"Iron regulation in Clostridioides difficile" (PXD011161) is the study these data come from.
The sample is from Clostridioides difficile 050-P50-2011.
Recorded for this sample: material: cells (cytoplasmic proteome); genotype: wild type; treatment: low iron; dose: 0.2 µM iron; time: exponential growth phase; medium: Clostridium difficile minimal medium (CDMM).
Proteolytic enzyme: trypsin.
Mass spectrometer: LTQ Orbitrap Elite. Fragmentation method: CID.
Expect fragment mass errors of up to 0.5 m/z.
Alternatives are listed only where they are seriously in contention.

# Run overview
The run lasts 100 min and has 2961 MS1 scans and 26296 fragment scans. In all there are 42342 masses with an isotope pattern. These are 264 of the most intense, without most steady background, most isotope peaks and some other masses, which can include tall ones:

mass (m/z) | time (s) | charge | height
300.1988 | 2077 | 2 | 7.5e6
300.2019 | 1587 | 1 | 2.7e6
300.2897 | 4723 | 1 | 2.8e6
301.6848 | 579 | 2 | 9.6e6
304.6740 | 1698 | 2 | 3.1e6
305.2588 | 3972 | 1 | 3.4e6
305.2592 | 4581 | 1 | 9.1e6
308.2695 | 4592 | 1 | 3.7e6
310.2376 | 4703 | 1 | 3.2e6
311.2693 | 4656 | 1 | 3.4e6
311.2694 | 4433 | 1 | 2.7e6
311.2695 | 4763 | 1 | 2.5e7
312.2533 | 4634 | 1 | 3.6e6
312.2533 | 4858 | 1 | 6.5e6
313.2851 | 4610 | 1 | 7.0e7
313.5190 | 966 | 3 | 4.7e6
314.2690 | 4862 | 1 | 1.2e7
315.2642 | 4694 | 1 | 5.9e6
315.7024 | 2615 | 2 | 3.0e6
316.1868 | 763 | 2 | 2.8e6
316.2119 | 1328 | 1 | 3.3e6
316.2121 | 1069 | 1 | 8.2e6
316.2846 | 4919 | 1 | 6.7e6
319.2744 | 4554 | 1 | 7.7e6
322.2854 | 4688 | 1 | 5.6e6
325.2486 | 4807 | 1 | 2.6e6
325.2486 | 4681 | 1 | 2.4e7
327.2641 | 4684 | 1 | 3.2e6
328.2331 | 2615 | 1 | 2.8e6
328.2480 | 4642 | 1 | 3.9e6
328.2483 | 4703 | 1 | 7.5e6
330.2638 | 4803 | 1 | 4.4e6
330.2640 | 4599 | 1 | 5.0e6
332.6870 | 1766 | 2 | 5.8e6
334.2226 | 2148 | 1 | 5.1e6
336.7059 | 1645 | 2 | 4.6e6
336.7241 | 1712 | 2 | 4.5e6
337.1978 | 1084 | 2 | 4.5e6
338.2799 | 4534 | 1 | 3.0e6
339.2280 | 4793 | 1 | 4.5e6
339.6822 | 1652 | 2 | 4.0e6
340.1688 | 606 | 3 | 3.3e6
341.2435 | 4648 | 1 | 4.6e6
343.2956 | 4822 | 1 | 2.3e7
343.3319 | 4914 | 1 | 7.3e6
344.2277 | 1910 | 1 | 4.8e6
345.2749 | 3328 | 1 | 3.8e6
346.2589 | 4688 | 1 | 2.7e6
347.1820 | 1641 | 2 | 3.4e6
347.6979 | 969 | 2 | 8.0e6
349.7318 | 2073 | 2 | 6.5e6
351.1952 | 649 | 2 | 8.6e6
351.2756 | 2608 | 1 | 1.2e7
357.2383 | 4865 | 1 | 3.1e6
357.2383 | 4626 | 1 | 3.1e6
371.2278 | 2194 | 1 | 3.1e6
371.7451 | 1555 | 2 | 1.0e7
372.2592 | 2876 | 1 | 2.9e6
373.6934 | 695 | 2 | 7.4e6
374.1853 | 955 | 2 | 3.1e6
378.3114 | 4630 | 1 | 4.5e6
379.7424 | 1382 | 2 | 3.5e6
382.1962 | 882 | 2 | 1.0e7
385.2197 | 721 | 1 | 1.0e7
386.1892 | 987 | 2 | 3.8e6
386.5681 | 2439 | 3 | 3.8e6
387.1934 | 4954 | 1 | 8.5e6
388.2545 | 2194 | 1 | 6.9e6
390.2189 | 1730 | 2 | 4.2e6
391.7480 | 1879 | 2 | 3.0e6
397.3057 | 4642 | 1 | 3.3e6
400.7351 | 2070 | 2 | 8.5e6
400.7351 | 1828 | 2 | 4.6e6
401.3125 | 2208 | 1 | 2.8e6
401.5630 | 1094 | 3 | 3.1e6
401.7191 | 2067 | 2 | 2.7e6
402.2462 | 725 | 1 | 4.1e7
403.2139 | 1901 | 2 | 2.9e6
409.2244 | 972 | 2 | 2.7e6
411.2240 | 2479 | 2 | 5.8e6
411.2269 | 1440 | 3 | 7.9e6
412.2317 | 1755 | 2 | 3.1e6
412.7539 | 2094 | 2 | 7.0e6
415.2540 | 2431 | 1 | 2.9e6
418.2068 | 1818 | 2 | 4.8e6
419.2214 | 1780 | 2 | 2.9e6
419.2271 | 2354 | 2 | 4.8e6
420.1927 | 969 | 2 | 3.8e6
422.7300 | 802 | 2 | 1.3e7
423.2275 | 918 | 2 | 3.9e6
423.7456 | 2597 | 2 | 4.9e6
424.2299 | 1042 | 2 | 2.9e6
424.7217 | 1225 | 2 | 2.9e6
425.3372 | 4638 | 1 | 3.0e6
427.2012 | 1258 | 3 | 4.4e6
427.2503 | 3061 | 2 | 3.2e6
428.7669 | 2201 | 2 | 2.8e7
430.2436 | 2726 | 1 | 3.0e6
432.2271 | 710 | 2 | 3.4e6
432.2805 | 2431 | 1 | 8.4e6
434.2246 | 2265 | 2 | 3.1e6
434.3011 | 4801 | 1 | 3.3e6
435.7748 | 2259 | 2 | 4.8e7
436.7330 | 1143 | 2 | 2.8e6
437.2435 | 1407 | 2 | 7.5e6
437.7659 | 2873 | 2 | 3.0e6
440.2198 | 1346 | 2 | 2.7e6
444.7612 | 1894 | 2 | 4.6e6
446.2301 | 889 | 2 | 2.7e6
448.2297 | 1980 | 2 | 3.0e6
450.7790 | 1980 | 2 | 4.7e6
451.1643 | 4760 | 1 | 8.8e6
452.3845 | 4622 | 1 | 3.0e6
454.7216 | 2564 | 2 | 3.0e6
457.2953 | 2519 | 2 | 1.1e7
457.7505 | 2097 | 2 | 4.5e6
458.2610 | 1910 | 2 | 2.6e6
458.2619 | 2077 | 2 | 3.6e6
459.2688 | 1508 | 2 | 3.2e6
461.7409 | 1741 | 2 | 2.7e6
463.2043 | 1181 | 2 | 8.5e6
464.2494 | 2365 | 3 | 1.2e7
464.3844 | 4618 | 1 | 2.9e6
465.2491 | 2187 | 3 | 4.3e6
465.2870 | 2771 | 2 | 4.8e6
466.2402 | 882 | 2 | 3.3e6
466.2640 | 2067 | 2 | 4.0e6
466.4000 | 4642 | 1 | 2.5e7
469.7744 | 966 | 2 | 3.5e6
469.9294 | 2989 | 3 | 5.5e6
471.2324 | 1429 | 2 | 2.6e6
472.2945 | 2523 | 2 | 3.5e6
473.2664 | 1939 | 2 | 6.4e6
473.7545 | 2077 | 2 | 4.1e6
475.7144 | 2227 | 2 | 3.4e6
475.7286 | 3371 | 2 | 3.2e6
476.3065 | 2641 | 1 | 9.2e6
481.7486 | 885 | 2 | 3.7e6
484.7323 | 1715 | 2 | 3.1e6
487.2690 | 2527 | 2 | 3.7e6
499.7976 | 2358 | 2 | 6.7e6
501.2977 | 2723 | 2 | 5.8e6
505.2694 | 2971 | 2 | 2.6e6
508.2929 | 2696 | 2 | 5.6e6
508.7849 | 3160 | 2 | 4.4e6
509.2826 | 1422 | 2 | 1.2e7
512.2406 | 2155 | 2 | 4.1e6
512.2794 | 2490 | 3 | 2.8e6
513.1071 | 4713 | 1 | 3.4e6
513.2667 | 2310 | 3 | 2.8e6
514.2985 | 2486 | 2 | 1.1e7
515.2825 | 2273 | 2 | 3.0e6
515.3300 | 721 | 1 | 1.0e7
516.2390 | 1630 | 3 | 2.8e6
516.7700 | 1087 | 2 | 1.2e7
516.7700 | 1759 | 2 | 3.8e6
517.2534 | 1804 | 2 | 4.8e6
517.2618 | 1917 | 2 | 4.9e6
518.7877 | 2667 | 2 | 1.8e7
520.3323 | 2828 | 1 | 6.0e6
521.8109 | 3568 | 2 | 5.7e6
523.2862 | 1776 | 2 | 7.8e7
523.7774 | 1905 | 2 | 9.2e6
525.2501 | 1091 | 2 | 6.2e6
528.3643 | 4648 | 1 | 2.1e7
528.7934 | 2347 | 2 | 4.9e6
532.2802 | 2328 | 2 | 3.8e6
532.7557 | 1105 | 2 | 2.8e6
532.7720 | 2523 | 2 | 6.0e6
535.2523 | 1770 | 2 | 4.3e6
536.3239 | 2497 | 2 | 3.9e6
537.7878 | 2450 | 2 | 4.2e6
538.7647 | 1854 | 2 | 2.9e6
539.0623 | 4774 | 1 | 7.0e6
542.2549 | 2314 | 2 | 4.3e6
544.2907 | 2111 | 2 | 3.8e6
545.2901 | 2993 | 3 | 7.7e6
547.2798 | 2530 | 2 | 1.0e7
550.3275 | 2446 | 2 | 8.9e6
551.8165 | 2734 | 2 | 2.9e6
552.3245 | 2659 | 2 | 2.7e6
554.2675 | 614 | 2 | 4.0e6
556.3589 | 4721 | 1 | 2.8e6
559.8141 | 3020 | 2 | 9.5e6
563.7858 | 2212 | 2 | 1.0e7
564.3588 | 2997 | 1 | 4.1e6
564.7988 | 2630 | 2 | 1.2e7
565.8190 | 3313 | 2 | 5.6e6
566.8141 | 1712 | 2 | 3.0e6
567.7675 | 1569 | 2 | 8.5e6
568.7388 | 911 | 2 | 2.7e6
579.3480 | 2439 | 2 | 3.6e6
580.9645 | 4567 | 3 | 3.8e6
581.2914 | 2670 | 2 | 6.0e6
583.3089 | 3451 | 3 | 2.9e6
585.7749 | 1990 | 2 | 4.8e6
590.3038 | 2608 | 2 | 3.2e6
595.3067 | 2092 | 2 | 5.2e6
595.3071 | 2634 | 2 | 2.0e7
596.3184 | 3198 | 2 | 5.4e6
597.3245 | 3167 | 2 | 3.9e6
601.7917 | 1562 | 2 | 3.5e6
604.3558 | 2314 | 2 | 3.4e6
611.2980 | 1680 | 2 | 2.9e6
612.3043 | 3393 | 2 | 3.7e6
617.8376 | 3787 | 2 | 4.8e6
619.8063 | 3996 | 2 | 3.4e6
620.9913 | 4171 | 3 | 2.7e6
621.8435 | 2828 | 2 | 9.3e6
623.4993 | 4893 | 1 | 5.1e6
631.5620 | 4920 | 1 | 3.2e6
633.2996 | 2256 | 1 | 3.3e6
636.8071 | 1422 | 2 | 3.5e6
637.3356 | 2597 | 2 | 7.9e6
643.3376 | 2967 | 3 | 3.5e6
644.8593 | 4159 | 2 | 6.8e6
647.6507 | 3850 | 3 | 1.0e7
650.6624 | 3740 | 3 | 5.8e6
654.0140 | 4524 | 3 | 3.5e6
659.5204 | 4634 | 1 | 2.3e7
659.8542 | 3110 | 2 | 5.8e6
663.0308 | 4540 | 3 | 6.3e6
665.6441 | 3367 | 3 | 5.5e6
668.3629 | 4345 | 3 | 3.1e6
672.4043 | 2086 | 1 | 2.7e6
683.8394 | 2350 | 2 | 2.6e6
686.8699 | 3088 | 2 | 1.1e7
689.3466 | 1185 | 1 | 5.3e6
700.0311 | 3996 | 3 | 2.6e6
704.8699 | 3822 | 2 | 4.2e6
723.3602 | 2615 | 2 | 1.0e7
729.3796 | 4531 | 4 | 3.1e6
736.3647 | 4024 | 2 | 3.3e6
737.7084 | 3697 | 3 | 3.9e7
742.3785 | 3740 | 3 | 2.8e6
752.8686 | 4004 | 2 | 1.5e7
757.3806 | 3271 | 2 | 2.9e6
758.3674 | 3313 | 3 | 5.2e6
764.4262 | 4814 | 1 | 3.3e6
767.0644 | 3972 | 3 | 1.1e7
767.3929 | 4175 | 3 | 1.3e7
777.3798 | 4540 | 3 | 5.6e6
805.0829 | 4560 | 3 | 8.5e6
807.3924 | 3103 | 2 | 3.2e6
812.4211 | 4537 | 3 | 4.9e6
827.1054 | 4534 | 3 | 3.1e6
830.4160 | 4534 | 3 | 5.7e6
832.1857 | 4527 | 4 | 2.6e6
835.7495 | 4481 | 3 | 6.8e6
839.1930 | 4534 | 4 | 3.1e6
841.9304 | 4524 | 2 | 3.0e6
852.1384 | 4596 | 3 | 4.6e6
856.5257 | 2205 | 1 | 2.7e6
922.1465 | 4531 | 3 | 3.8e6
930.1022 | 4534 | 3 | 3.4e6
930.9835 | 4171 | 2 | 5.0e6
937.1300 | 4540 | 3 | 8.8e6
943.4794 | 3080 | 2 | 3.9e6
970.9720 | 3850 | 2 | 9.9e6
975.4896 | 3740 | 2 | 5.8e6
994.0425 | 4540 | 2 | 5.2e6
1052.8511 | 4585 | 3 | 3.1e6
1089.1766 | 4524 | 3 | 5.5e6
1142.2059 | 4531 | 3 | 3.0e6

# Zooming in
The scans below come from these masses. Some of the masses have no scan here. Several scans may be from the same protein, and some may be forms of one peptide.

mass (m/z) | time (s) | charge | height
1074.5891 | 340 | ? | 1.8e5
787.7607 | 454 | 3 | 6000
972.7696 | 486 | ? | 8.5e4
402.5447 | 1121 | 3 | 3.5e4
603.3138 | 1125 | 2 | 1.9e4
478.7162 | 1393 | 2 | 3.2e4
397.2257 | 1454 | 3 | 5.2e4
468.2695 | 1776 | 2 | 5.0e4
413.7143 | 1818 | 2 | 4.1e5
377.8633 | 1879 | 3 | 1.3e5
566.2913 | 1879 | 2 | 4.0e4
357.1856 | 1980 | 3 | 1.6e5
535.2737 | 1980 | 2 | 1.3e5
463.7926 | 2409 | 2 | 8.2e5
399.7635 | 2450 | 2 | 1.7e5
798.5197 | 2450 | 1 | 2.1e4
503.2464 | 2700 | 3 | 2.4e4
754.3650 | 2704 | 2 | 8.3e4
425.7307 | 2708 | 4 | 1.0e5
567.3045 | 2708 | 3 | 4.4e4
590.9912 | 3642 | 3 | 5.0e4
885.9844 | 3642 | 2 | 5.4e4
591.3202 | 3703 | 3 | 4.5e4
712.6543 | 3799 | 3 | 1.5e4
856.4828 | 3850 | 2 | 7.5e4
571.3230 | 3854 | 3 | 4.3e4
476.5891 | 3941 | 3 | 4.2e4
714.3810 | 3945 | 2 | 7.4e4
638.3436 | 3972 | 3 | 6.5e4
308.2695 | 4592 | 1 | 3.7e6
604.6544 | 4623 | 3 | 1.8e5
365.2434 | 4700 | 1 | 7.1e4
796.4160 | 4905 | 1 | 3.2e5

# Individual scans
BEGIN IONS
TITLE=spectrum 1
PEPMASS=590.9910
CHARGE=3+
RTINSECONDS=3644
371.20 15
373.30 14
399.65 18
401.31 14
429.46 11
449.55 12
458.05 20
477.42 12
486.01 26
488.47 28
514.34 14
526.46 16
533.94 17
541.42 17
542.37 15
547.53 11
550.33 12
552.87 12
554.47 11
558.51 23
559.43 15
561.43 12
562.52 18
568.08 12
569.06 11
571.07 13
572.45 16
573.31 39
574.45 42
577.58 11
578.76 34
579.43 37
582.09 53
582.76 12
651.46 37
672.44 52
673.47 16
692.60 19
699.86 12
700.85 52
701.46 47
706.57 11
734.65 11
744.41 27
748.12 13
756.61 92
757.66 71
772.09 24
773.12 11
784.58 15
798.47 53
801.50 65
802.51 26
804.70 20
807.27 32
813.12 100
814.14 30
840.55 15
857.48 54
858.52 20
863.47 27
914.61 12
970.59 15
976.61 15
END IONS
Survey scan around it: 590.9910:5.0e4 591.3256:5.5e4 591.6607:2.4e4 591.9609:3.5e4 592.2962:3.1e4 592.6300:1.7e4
Likeliest peptide: ASVLGNSDIIENGQLIK [0.99]
Source protein: CD00300 protein (CD00300, W0UT76)
Peak annotations: {"y3": 373.30, "y5": 558.51, "y6": 672.44, "y7": 801.50, "y8": 914.61, "y8(2+)": 458.05, "y13(2+)": 700.85, "y15(2+)": 807.27, "b4": 371.20, "b8": 744.41, "b9": 857.48, "b9(2+)": 429.46, "b10": 970.59, "b10(2+)": 486.01, "b11(2+)": 550.33, "b14(2+)": 699.86, "b15(2+)": 756.61, "b16(2+)": 813.12, "y9(2+) or a6": 514.34, "y5-NH3 or b11-H2O(2+)": 541.42, "y6+i": 673.47, "y7+i": 802.51, "b9+i": 858.52}

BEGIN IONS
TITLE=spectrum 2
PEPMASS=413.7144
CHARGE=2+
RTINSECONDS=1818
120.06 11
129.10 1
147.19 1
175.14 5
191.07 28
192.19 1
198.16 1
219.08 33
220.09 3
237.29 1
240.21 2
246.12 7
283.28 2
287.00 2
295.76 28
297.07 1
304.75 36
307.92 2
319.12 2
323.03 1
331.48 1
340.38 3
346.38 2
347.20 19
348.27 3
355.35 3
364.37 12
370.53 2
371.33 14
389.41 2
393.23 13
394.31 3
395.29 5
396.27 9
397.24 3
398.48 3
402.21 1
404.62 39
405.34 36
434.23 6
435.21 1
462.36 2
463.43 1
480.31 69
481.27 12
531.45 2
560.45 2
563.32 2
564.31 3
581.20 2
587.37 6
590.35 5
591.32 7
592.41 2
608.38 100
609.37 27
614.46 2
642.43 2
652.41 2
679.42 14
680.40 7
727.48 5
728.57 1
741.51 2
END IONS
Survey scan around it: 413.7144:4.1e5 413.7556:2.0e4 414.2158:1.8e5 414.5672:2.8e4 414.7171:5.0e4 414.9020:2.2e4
Likeliest peptide: FAQSFAR [0.99]
Source protein: Uncharacterized protein (BN1095_340104, A0A031WFX4)
Peak annotations: {"y1": 175.14, "y2": 246.12, "y3": 393.23, "y4": 480.31, "y5": 608.38, "y5(2+)": 304.75, "y6": 679.42, "y6(2+)": 340.38, "b2": 219.08, "b3": 347.20, "b4": 434.23, "y5-H2O": 590.35, "y5-NH3": 591.32, "y5-H2O(2+)": 295.76, "b5-NH3": 564.31, "a2": 191.07, "a3": 319.12, "precursor-H2O(2+)": 404.62, "y3+i": 394.31, "b4+i": 435.21, "y4+i": 481.27, "y5-NH3+i": 592.41, "y5+i": 609.37, "y6+i": 680.40}

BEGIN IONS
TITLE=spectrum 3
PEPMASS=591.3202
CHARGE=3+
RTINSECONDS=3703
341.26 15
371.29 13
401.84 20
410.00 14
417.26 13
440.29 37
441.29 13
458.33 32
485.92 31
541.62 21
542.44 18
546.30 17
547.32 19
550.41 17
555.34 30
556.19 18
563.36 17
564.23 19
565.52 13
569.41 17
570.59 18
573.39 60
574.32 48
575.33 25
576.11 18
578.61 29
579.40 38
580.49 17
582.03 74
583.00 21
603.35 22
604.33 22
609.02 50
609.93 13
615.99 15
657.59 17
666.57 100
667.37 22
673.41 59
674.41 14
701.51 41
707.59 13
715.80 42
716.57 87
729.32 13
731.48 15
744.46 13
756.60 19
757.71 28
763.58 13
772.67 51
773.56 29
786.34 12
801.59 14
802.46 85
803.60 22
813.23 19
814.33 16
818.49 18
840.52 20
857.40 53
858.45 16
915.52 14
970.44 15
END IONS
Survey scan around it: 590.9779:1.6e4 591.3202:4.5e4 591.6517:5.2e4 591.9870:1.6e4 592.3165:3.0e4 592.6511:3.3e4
Against scan 1, the neutral mass is about 0.99 Da heavier. Shared peaks include that scan's b4, b8, b9, b10, b10(2+), b11(2+) and y8(2+).
Likeliest peptide: ASVLGNSDIIEN[Deamidated]GQLIK [0.85]
Source protein: CD00300 protein (CD00300, W0UT76)
Peak annotations: {"y6": 673.41, "y7": 802.46, "y8": 915.52, "y8(2+)": 458.33, "y11(2+)": 615.99, "y13(2+)": 701.51, "b4": 371.29, "b8": 744.46, "b9": 857.40, "b10": 970.44, "b10(2+)": 485.92, "b11(2+)": 550.41, "y6+i": 674.41, "y7+i": 803.60, "b9+i": 858.45}

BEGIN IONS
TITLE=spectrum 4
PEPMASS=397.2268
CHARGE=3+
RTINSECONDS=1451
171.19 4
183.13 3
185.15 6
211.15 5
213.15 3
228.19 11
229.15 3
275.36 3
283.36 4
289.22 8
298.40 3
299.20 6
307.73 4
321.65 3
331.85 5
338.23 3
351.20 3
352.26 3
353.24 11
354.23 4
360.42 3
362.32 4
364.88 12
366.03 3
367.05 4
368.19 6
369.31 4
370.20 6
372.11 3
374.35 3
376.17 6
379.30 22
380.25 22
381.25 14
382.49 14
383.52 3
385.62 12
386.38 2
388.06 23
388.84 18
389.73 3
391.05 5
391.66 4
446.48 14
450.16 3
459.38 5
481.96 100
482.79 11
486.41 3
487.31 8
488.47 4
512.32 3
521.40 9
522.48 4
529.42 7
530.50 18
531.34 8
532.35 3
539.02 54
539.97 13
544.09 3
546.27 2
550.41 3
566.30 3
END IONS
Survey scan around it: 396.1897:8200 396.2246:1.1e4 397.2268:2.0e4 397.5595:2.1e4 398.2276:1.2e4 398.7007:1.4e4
Likeliest peptide: not identified

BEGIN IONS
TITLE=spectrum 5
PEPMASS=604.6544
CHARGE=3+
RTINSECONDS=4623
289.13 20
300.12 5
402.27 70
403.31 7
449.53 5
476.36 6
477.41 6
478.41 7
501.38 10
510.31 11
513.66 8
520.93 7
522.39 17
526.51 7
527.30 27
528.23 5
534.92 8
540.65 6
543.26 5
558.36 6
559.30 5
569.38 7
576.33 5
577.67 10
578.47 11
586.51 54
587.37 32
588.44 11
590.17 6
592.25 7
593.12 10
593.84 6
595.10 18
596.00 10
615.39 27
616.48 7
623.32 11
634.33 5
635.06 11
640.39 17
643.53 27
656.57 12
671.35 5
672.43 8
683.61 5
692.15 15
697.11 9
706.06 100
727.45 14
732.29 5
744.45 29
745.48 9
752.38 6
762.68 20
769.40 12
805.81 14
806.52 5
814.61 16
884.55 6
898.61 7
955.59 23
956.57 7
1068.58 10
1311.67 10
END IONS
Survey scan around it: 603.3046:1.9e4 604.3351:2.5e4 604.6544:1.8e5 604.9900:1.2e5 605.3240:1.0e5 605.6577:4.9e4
Likeliest peptide: ALDNILEEGIENVLNR [0.99]
Source protein: Aminotransferase, alanine--glyoxylate transaminase (SAMEA1402399_00199, A0AB74Q691)
Peak annotations: {"y2": 289.13, "y3": 402.27, "y4": 501.38, "y5": 615.39, "y6": 744.45, "y9(2+)": 522.39, "y10(2+)": 586.51, "y11(2+)": 643.53, "y14(2+)": 814.61, "b3": 300.12, "b5": 527.30, "b6": 640.39, "b7": 769.40, "b8": 898.61, "b9": 955.59, "b9(2+)": 478.41, "b10": 1068.58, "b10(2+)": 534.92, "b12": 1311.67, "b12(2+)": 656.57, "b13(2+)": 706.06, "b14(2+)": 762.68, "y6-NH3": 727.45, "y11-H2O(2+)": 634.33, "b5-NH3": 510.31, "b6-NH3": 623.32, "b7-NH3": 752.38, "b13-H2O(2+)": 697.11, "y3+i": 403.31, "b5+i": 528.23, "y5+i": 616.48, "y6+i": 745.48, "b9+i": 956.57}

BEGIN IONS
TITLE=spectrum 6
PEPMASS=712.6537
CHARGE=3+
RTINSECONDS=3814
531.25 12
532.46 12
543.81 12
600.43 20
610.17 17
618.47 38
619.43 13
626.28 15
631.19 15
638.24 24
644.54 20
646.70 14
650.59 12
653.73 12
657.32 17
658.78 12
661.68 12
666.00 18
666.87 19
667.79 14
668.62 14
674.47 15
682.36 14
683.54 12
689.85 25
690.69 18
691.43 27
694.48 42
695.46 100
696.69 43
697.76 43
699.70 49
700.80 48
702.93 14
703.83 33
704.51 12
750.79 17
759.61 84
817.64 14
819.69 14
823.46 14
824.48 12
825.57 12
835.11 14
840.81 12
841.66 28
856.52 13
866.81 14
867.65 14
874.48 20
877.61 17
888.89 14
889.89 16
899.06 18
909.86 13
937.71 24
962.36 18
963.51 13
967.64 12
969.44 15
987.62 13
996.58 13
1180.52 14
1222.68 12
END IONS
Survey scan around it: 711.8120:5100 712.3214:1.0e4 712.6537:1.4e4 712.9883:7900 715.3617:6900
Likeliest peptide: no peptide assigned

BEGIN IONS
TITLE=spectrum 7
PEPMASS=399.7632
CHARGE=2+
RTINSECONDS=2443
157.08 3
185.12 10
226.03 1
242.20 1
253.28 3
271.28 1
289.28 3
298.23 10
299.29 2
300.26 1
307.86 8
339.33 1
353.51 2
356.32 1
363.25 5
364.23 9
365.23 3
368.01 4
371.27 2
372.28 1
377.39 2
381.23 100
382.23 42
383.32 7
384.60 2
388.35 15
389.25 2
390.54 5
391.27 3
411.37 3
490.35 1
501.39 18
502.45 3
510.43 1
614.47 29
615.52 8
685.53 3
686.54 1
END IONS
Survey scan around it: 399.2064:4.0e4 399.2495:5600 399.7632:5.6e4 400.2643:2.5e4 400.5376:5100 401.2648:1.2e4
Likeliest peptide: IAILVNR [0.99]
Source protein: Uncharacterized protein (BN1095_340104, A0A031WFX4)
Peak annotations: {"y2": 289.28, "y3": 388.35, "y4": 501.39, "y5": 614.47, "y5(2+)": 307.86, "y6": 685.53, "b2": 185.12, "b3": 298.23, "b4": 411.37, "b5": 510.43, "y3+i": 389.25, "y4+i": 502.45, "y5+i": 615.52, "y6+i": 686.54}

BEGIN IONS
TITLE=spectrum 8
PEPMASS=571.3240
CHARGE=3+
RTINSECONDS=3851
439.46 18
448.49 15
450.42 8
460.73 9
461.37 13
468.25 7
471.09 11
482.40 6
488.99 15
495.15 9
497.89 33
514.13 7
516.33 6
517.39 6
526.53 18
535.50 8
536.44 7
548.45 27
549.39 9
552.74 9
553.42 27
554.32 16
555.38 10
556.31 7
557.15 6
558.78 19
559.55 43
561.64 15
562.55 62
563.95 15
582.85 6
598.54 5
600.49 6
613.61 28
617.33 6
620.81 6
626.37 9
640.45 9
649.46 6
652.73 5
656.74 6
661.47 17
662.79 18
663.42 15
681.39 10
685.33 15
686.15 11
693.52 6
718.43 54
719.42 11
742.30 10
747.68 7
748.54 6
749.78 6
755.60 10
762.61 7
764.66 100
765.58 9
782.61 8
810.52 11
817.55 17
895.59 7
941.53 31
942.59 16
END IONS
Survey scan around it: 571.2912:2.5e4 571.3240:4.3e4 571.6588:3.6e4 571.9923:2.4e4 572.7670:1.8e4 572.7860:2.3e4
Likeliest peptide: AISAPAGLTIVGISQDAK [0.99]
Source protein: Aminotransferase, alanine--glyoxylate transaminase (SAMEA1402399_00199, A0AB74Q691)
Peak annotations: {"y4": 461.37, "y5": 548.45, "y6": 661.47, "y7": 718.43, "y8": 817.55, "y10(2+)": 516.33, "y16(2+)": 764.66, "b9": 782.61, "b10": 895.59, "b10(2+)": 448.49, "b11(2+)": 497.89, "b12(2+)": 526.53, "b14(2+)": 626.37, "b10-H2O(2+)": 439.46, "b11-H2O(2+)": 488.99, "y5+i": 549.39, "y7+i": 719.42}

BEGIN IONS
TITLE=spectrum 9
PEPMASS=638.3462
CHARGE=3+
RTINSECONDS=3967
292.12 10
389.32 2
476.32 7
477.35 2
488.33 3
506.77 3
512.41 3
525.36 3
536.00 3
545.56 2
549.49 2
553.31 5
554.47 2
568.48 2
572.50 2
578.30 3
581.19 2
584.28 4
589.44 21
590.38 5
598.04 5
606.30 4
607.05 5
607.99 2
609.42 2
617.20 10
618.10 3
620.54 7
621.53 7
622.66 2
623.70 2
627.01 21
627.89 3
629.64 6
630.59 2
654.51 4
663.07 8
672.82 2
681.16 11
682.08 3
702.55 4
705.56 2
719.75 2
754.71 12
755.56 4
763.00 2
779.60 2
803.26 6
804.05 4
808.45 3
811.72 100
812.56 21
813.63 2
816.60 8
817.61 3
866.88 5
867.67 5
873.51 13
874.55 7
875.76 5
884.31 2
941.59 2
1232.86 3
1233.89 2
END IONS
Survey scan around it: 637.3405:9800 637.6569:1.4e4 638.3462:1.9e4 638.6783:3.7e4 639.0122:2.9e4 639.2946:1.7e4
Likeliest peptide: YQNFKPYVGNLISLEK [0.99]
Source protein: Uncharacterized protein (BN1095_340104, A0A031WFX4)
Peak annotations: {"y3": 389.32, "y4": 476.32, "y5": 589.44, "y6": 702.55, "y7": 816.60, "y8": 873.51, "y10(2+)": 568.48, "y11": 1232.86, "y11(2+)": 617.20, "y12(2+)": 681.16, "y13(2+)": 754.71, "y14(2+)": 811.72, "b2": 292.12, "b4": 553.31, "b7": 941.59, "b10(2+)": 606.30, "b11(2+)": 663.07, "y4+i": 477.35, "b4+i": 554.47, "y5+i": 590.38, "y7+i": 817.61, "y8+i": 874.55, "y11+i": 1233.89}

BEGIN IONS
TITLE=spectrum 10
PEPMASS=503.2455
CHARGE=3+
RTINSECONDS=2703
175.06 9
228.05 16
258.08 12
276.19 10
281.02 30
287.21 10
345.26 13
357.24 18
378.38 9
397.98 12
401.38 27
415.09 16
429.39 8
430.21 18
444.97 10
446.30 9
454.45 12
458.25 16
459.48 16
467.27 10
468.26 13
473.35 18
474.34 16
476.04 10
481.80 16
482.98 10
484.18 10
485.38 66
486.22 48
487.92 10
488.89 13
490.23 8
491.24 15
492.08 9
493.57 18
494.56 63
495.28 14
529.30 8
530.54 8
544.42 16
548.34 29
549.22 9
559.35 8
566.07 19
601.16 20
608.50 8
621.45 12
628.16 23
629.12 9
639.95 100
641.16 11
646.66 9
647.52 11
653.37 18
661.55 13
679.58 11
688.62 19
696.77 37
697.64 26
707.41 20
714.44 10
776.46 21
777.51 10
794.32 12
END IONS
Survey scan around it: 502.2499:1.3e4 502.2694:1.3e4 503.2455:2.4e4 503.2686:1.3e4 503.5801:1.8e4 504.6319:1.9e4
Likeliest peptide: NQMVQISYNPDAK [0.98]
Source protein: Uncharacterized protein (BN1095_340104, A0A031WFX4)
Peak annotations: {"y4": 430.21, "y5": 544.42, "y6": 707.41, "y7": 794.32, "y7(2+)": 397.98, "y8(2+)": 454.45, "b4": 473.35, "b6": 714.44, "b7(2+)": 401.38}

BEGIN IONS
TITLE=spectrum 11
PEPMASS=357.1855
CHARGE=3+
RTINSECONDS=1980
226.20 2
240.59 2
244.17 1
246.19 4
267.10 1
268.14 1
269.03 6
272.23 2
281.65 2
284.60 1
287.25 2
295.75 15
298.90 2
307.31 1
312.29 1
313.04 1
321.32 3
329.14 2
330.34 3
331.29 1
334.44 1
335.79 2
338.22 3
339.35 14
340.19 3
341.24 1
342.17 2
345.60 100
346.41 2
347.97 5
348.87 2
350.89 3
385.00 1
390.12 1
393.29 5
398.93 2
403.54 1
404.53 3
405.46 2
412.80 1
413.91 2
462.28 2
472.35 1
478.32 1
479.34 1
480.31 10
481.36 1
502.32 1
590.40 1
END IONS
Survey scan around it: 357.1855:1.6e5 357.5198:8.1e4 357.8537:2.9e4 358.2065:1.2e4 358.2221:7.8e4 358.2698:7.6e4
Compared with scan 2, the neutral mass is about 243.12 Da heavier. The peaks in common include scan 2's y2, y3 and y4.
Likeliest peptide: DKFAQSFAR [0.99]
Source protein: Uncharacterized protein (BN1095_340104, A0A031WFX4)
Peak annotations: {"y2": 246.19, "y3": 393.29, "y4": 480.31, "y7(2+)": 413.91, "b6(2+)": 339.35, "b5(2+) or y5-H2O(2+)": 295.75, "y4+i": 481.36}

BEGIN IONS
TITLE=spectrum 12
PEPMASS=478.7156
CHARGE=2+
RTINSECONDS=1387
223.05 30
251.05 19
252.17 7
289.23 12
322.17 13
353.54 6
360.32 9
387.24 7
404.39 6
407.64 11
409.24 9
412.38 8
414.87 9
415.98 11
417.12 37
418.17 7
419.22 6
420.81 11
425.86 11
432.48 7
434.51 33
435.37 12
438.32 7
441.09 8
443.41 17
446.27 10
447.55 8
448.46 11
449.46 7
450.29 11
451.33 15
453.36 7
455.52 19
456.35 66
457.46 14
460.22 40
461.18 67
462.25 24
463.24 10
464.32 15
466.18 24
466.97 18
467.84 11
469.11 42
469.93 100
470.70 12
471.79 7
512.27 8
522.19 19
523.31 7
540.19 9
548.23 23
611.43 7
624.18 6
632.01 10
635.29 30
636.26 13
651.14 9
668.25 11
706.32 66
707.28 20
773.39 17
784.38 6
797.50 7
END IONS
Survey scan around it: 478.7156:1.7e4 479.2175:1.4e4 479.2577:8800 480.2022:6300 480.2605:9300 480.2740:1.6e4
Likeliest peptide: SYASMGAGGR [0.99]
Source protein: CD00300 protein (CD00300, W0UT76)
Peak annotations: {"y3": 289.23, "y4": 360.32, "y5": 417.12, "y6": 548.23, "y7": 635.29, "y8": 706.32, "b2": 251.05, "b3": 322.17, "b4": 409.24, "b5": 540.19, "b7": 668.25, "b5-H2O": 522.19, "a2": 223.05, "a5": 512.27, "precursor-H2O(2+)": 469.93, "y5+i": 418.17, "b5-H2O+i": 523.31, "y7+i": 636.26}

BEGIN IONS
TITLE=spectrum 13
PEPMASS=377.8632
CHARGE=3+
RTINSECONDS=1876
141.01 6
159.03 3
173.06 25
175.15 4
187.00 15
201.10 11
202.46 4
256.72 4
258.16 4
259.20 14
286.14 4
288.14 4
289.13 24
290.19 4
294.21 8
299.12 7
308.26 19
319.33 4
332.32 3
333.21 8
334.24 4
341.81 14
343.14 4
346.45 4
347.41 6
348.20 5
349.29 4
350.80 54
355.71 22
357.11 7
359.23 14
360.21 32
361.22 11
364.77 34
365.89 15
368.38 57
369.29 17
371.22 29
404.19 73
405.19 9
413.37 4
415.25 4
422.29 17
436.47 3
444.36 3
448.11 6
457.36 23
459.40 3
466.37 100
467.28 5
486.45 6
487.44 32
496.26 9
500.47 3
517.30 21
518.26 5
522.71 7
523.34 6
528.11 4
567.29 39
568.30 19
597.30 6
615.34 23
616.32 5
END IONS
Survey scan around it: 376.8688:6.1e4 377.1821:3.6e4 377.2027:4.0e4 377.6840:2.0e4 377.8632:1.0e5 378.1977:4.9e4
Likeliest peptide: SLREELDNR [0.99]
Source protein: CD00300 protein (CD00300, W0UT76)
Peak annotations: {"y1": 175.15, "y2": 289.13, "y3": 404.19, "y4": 517.30, "y4(2+)": 259.20, "y7(2+)": 466.37, "b2": 201.10, "b5": 615.34, "b5(2+)": 308.26, "b6(2+)": 364.77, "b7(2+)": 422.29, "y7-H2O(2+)": 457.36, "b5-H2O": 597.30, "b6-H2O(2+)": 355.71, "a2": 173.06, "y3+i": 405.19, "y4+i": 518.26, "b5+i": 616.32}

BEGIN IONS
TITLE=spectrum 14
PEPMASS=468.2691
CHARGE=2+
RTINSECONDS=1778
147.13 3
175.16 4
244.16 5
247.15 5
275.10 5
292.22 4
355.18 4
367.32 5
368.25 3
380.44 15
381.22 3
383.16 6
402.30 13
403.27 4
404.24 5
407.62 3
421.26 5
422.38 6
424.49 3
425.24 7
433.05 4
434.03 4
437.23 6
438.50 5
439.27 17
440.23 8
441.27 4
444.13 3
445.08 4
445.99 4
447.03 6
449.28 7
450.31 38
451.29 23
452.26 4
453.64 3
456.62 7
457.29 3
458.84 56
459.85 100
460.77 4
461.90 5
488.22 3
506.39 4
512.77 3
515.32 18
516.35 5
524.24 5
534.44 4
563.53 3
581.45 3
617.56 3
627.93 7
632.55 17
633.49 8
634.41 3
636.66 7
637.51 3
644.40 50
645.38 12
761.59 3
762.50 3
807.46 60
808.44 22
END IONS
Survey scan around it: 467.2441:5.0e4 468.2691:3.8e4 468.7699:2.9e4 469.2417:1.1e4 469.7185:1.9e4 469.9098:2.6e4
Likeliest peptide: KYELINR [0.95]
Source protein: CD00300 protein (CD00300, W0UT76)
Peak annotations: {"y1": 175.16, "y3": 402.30, "y4": 515.32, "y5": 644.40, "y6": 807.46, "b2": 292.22, "b3": 421.26, "b4": 534.44, "b2-NH3": 275.10, "precursor-H2O(2+)": 458.84, "y5+i": 645.38, "y6+i": 808.44}

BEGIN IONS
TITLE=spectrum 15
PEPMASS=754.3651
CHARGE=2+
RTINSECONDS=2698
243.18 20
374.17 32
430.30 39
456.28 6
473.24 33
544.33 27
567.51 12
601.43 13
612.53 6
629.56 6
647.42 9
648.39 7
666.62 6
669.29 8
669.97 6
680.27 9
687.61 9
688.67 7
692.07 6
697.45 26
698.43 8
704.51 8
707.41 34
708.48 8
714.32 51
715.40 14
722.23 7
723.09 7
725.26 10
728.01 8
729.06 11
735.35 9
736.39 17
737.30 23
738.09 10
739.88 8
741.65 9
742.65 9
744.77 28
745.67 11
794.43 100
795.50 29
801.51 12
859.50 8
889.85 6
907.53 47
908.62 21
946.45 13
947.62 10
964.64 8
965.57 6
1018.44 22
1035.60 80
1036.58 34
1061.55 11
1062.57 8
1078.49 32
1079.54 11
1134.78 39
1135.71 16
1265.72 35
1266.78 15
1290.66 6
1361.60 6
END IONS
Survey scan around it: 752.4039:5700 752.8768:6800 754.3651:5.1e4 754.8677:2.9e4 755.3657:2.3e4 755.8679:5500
Same neutral mass as scan 10, in a different charge state and at about the same time. The peaks in common include scan 10's b4, b6, y4, y5, y6 and y7.
Likeliest peptide: NQMVQISYNPDAK [0.99]
Source protein: Uncharacterized protein (BN1095_340104, A0A031WFX4)
Peak annotations: {"y4": 430.30, "y5": 544.33, "y6": 707.41, "y7": 794.43, "y8": 907.53, "y9": 1035.60, "y10": 1134.78, "y11": 1265.72, "b2": 243.18, "b3": 374.17, "b4": 473.24, "b5": 601.43, "b6": 714.32, "b7": 801.51, "b8": 964.64, "b9": 1078.49, "b11": 1290.66, "b12": 1361.60, "b4-NH3": 456.28, "b8-H2O": 946.45, "b9-NH3": 1061.55, "y12(2+) or b6-NH3": 697.45, "y6+i": 708.48, "b6+i": 715.40, "y7+i": 795.50, "y8+i": 908.62, "b8+i": 965.57, "y9+i": 1036.58, "b9-NH3+i": 1062.57, "b9+i": 1079.54, "y10+i": 1135.71, "y11+i": 1266.78}

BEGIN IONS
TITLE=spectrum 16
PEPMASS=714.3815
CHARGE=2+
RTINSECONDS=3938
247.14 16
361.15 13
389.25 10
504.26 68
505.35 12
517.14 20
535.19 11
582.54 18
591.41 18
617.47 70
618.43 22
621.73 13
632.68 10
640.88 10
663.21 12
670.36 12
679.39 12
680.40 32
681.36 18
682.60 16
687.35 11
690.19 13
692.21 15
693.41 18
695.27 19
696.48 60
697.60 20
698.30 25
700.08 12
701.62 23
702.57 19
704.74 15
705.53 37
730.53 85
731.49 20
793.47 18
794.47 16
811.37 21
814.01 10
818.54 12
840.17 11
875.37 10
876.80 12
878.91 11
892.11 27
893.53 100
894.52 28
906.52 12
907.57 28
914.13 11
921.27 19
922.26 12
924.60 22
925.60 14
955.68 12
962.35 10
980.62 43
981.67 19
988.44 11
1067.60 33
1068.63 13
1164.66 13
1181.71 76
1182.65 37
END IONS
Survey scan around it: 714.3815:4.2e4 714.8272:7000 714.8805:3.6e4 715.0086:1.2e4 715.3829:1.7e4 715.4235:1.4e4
Likeliest peptide: FVNSSYIIDTLR [0.99]
Source protein: M24 family peptidase (SAMEA1710456_01389, A0AAX3GYR8)
Peak annotations: {"y3": 389.25, "y4": 504.26, "y5": 617.47, "y6": 730.53, "y7": 893.53, "y8": 980.62, "y9": 1067.60, "y10": 1181.71, "y10(2+)": 591.41, "y11(2+)": 640.88, "b2": 247.14, "b3": 361.15, "b5": 535.19, "b6": 698.30, "b7": 811.37, "b8": 924.60, "y10-NH3": 1164.66, "b6-H2O": 680.40, "b7-H2O": 793.47, "b8-H2O": 906.52, "b8-NH3": 907.57, "precursor-H2O(2+)": 705.53, "y4+i": 505.35, "y5+i": 618.43, "y6+i": 731.49, "y7+i": 894.52, "b8+i": 925.60, "y8+i": 981.67, "y9+i": 1068.63, "y10+i": 1182.65}

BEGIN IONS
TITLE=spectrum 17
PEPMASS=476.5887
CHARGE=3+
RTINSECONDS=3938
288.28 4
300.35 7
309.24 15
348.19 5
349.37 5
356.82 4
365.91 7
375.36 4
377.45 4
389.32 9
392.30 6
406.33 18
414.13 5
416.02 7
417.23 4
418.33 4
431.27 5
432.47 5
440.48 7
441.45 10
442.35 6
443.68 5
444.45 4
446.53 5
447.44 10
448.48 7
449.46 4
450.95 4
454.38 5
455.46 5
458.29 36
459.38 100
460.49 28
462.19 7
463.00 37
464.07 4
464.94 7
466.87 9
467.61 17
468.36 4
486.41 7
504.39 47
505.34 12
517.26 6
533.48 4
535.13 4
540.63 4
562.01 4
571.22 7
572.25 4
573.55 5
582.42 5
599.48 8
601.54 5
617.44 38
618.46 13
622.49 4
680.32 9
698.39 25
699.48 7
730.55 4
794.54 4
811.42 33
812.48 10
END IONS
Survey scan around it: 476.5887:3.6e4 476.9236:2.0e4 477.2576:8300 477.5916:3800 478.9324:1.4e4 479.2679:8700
The same neutral mass as scan 16, in a different charge state and at about the same time. The peaks in common include that scan's b6, b7, y3, y4, y5 and y6.
Likeliest peptide: FVNSSYIIDTLR [0.99]
Source protein: M24 family peptidase (SAMEA1710456_01389, A0AAX3GYR8)
Peak annotations: {"y2": 288.28, "y3": 389.32, "y4": 504.39, "y5": 617.44, "y5(2+)": 309.24, "y6": 730.55, "y7(2+)": 447.44, "b6": 698.39, "b7": 811.42, "b7(2+)": 406.33, "b8(2+)": 463.00, "b4-NH3": 431.27, "b5-H2O": 517.26, "b6-H2O": 680.32, "y4+i": 505.34, "y5+i": 618.46, "b6+i": 699.48, "b7+i": 812.48}

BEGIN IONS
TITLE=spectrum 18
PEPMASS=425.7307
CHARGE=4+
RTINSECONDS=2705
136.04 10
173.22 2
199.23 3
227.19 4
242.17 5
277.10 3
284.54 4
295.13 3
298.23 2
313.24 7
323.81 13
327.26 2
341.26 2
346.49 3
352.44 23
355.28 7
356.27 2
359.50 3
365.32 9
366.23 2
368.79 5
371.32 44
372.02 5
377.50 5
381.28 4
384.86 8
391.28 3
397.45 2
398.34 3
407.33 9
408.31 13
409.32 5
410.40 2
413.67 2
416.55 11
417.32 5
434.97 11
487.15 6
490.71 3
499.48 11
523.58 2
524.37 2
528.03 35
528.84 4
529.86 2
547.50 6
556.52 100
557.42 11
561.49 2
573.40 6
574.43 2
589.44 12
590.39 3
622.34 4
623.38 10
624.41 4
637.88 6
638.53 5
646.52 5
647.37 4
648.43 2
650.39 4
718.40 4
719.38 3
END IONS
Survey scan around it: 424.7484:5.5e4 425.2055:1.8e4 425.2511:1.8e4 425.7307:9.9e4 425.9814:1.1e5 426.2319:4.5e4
Likeliest peptide: LQIAYGGEDLEHVKK [0.99]
Source protein: Uncharacterized protein (BN1095_340104, A0A031WFX4)
Peak annotations: {"y7(2+)": 434.97, "y8(2+)": 499.48, "y9(2+)": 528.03, "y10(2+)": 556.52, "y10(3+)": 371.32, "y11(2+)": 637.88, "b2": 242.17, "b3": 355.28, "b5": 589.44, "b6(2+)": 323.81, "b8(2+)": 416.55, "y5-NH3": 623.38, "b7(2+) or y9(3+)": 352.44, "immonium Y": 136.04, "b5+i": 590.39, "y5-NH3+i": 624.41}

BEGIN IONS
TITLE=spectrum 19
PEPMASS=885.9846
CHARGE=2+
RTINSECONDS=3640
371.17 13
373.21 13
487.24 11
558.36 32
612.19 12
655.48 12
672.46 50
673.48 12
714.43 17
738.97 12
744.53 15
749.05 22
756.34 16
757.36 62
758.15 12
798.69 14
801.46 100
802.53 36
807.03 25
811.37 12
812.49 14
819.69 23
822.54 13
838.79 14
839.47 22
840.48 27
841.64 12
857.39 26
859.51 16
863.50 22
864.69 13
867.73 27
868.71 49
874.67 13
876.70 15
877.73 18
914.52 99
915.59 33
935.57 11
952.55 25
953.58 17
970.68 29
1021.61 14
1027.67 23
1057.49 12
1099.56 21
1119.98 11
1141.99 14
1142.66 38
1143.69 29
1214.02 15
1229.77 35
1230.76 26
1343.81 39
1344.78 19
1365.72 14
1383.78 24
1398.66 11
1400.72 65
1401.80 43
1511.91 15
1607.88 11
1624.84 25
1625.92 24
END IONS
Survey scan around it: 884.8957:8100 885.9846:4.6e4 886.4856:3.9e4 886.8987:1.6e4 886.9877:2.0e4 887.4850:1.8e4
Same neutral mass as scan 1, at another charge and at about the same time. Recurring here: scan 1's b9, b10, y3, y5, y6, y7, y8 and y15(2+).
Likeliest peptide: ASVLGNSDIIENGQLIK [0.99]
Source protein: CD00300 protein (CD00300, W0UT76)
Peak annotations: {"y3": 373.21, "y5": 558.36, "y6": 672.46, "y7": 801.46, "y8": 914.52, "y9": 1027.67, "y10": 1142.66, "y11": 1229.77, "y12": 1343.81, "y13": 1400.72, "y14(2+)": 757.36, "y15(2+)": 807.03, "b4": 371.17, "b9": 857.39, "b10": 970.68, "b11": 1099.56, "b14": 1398.66, "b15": 1511.91, "b16": 1624.84, "y6-NH3": 655.48, "b9-H2O": 839.47, "b9-NH3": 840.48, "b10-H2O": 952.55, "b16-NH3": 1607.88, "y6+i": 673.48, "y7+i": 802.53, "b9-NH3+i": 841.64, "y8+i": 915.59, "b10-H2O+i": 953.58, "y10+i": 1143.69, "y11+i": 1230.76, "y12+i": 1344.78, "y13+i": 1401.80, "b16+i": 1625.92}

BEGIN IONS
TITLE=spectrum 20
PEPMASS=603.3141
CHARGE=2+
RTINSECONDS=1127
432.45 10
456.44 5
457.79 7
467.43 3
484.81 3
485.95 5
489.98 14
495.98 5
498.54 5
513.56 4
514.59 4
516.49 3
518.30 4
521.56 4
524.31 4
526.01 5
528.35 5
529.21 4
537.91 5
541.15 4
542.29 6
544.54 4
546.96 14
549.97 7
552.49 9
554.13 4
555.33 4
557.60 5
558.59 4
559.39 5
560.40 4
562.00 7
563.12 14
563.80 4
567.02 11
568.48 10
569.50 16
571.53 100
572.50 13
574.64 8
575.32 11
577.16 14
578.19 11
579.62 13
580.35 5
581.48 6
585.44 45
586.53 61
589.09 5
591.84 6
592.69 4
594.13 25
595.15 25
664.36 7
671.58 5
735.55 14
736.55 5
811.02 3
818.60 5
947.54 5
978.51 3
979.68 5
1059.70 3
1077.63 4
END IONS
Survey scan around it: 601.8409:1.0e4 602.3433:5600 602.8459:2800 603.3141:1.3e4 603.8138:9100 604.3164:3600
Likeliest peptide: LNDKAM[Oxidation]EQLK [0.99]
Source protein: M24 family peptidase (SAMEA1710456_01389, A0AAX3GYR8)
Peak annotations: {"y5": 664.36, "y6": 735.55, "y7(2+)": 432.45, "y8": 978.51, "y8(2+)": 489.98, "y9(2+)": 546.96, "b5": 542.29, "b5-H2O": 524.31, "precursor-H2O(2+)": 594.13, "precursor-NH3(2+)": 595.15, "y6+i": 736.55}

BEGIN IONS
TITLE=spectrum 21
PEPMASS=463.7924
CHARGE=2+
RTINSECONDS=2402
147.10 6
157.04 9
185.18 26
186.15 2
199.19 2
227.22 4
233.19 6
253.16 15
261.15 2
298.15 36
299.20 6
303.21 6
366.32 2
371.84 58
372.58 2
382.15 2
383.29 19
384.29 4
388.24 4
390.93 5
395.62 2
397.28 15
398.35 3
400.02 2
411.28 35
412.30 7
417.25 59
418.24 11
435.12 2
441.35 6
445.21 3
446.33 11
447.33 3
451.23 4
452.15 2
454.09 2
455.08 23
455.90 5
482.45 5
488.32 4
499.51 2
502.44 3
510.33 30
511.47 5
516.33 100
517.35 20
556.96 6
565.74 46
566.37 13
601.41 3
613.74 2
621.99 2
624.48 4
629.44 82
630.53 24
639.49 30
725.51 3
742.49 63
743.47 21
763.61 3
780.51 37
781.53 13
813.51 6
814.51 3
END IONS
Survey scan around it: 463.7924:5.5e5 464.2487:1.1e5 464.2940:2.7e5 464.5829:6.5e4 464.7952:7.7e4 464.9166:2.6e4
Against scan 7, the neutral mass is about 128.06 Da heavier. Shared peaks include scan 7's b2, b3, b4 and b5. Shifted by that mass, divided by the ion's charge: that scan's y2 to 417.25 (y3 here), y3 to 516.33 (y4 here), y4 to 629.44 (y5 here), y5 to 742.49 (y6 here), y5(2+) to 371.84 (y6(2+) here).
Likeliest peptide: IAILVNRQ [0.99]
Source protein: Uncharacterized protein (BN1095_340104, A0A031WFX4)
Peak annotations: {"y1": 147.10, "y2": 303.21, "y3": 417.25, "y4": 516.33, "y5": 629.44, "y6": 742.49, "y6(2+)": 371.84, "y7": 813.51, "b2": 185.18, "b3": 298.15, "b4": 411.28, "b5": 510.33, "b6": 624.48, "b7": 780.51, "y6-NH3": 725.51, "a2": 157.04, "a4": 383.29, "precursor-H2O(2+)": 455.08, "b4+i": 412.30, "y3+i": 418.24, "b5+i": 511.47, "y4+i": 517.35, "y5+i": 630.53, "y6+i": 743.47, "b7+i": 781.53, "y7+i": 814.51}

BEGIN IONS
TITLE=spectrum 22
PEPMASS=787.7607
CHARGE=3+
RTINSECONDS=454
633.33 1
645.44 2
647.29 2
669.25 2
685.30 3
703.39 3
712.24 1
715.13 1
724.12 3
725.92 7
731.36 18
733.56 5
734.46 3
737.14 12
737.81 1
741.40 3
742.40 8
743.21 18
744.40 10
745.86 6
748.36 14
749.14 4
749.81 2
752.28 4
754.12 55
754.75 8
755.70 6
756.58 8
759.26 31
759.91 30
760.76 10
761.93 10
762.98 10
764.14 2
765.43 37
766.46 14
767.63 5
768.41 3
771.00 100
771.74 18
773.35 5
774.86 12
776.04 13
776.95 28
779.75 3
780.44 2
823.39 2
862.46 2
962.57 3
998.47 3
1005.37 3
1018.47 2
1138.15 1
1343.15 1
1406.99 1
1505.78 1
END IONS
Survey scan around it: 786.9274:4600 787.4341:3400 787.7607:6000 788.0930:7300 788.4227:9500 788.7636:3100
Likeliest peptide: unassigned

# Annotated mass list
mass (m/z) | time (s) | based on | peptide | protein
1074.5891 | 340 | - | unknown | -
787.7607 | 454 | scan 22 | unknown | -
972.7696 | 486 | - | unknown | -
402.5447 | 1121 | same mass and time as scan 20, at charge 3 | LNDKAM[Oxidation]EQLK | M24 family peptidase (A0AAX3GYR8)
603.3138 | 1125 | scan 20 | LNDKAM[Oxidation]EQLK | M24 family peptidase (A0AAX3GYR8)
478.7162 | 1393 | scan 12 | SYASMGAGGR | CD00300 protein (W0UT76)
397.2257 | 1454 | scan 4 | unknown | -
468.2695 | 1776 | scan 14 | KYELINR | CD00300 protein (W0UT76)
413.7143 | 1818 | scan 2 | FAQSFAR | Uncharacterized protein (A0A031WFX4)
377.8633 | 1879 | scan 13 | SLREELDNR | CD00300 protein (W0UT76)
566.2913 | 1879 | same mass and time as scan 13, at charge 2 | SLREELDNR | CD00300 protein (W0UT76)
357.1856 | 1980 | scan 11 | DKFAQSFAR | Uncharacterized protein (A0A031WFX4)
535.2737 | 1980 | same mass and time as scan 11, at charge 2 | DKFAQSFAR | Uncharacterized protein (A0A031WFX4)
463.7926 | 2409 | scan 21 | IAILVNRQ | Uncharacterized protein (A0A031WFX4)
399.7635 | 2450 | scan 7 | IAILVNR | Uncharacterized protein (A0A031WFX4)
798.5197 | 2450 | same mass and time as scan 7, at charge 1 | IAILVNR | Uncharacterized protein (A0A031WFX4)
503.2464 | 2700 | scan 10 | NQMVQISYNPDAK | Uncharacterized protein (A0A031WFX4)
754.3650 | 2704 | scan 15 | NQMVQISYNPDAK | Uncharacterized protein (A0A031WFX4)
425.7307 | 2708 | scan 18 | LQIAYGGEDLEHVKK | Uncharacterized protein (A0A031WFX4)
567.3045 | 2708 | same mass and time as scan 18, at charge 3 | LQIAYGGEDLEHVKK | Uncharacterized protein (A0A031WFX4)
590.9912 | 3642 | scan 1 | ASVLGNSDIIENGQLIK | CD00300 protein (W0UT76)
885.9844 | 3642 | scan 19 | ASVLGNSDIIENGQLIK | CD00300 protein (W0UT76)
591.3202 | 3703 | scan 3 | ASVLGNSDIIEN[Deamidated]GQLIK | CD00300 protein (W0UT76)
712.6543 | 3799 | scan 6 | unknown | -
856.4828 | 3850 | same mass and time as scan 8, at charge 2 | AISAPAGLTIVGISQDAK | Aminotransferase, alanine--glyoxylate transaminase (A0AB74Q691)
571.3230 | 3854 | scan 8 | AISAPAGLTIVGISQDAK | Aminotransferase, alanine--glyoxylate transaminase (A0AB74Q691)
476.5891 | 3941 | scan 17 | FVNSSYIIDTLR | M24 family peptidase (A0AAX3GYR8)
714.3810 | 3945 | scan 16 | FVNSSYIIDTLR | M24 family peptidase (A0AAX3GYR8)
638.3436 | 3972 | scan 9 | YQNFKPYVGNLISLEK | Uncharacterized protein (A0A031WFX4)
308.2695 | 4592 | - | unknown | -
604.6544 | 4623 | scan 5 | ALDNILEEGIENVLNR | Aminotransferase, alanine--glyoxylate transaminase (A0AB74Q691)
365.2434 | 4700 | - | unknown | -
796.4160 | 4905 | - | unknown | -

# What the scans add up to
- Scans 1, 3, 12, 13, 14 and 19: 4 peptides of CD00300 protein (CD00300, W0UT76). These scans cover residues 52-60, 79-88, 157-173 and 345-351 of its 725 residues.
- Scans 2, 7, 9, 10, 11, 15, 18 and 21: 7 peptides of Uncharacterized protein (BN1095_340104, A0A031WFX4). These scans cover residues 5-13, 82-97 and 116-151 of its 151 residues.
- Scans 5 and 8: 2 peptides of Aminotransferase, alanine--glyoxylate transaminase (SAMEA1402399_00199, A0AB74Q691). These scans cover residues 192-209 and 253-268 of its 380 residues.
- Scans 16, 17 and 20: 2 peptides of M24 family peptidase (SAMEA1710456_01389, A0AAX3GYR8). These scans cover residues 118-129 and 146-155 of its 358 residues.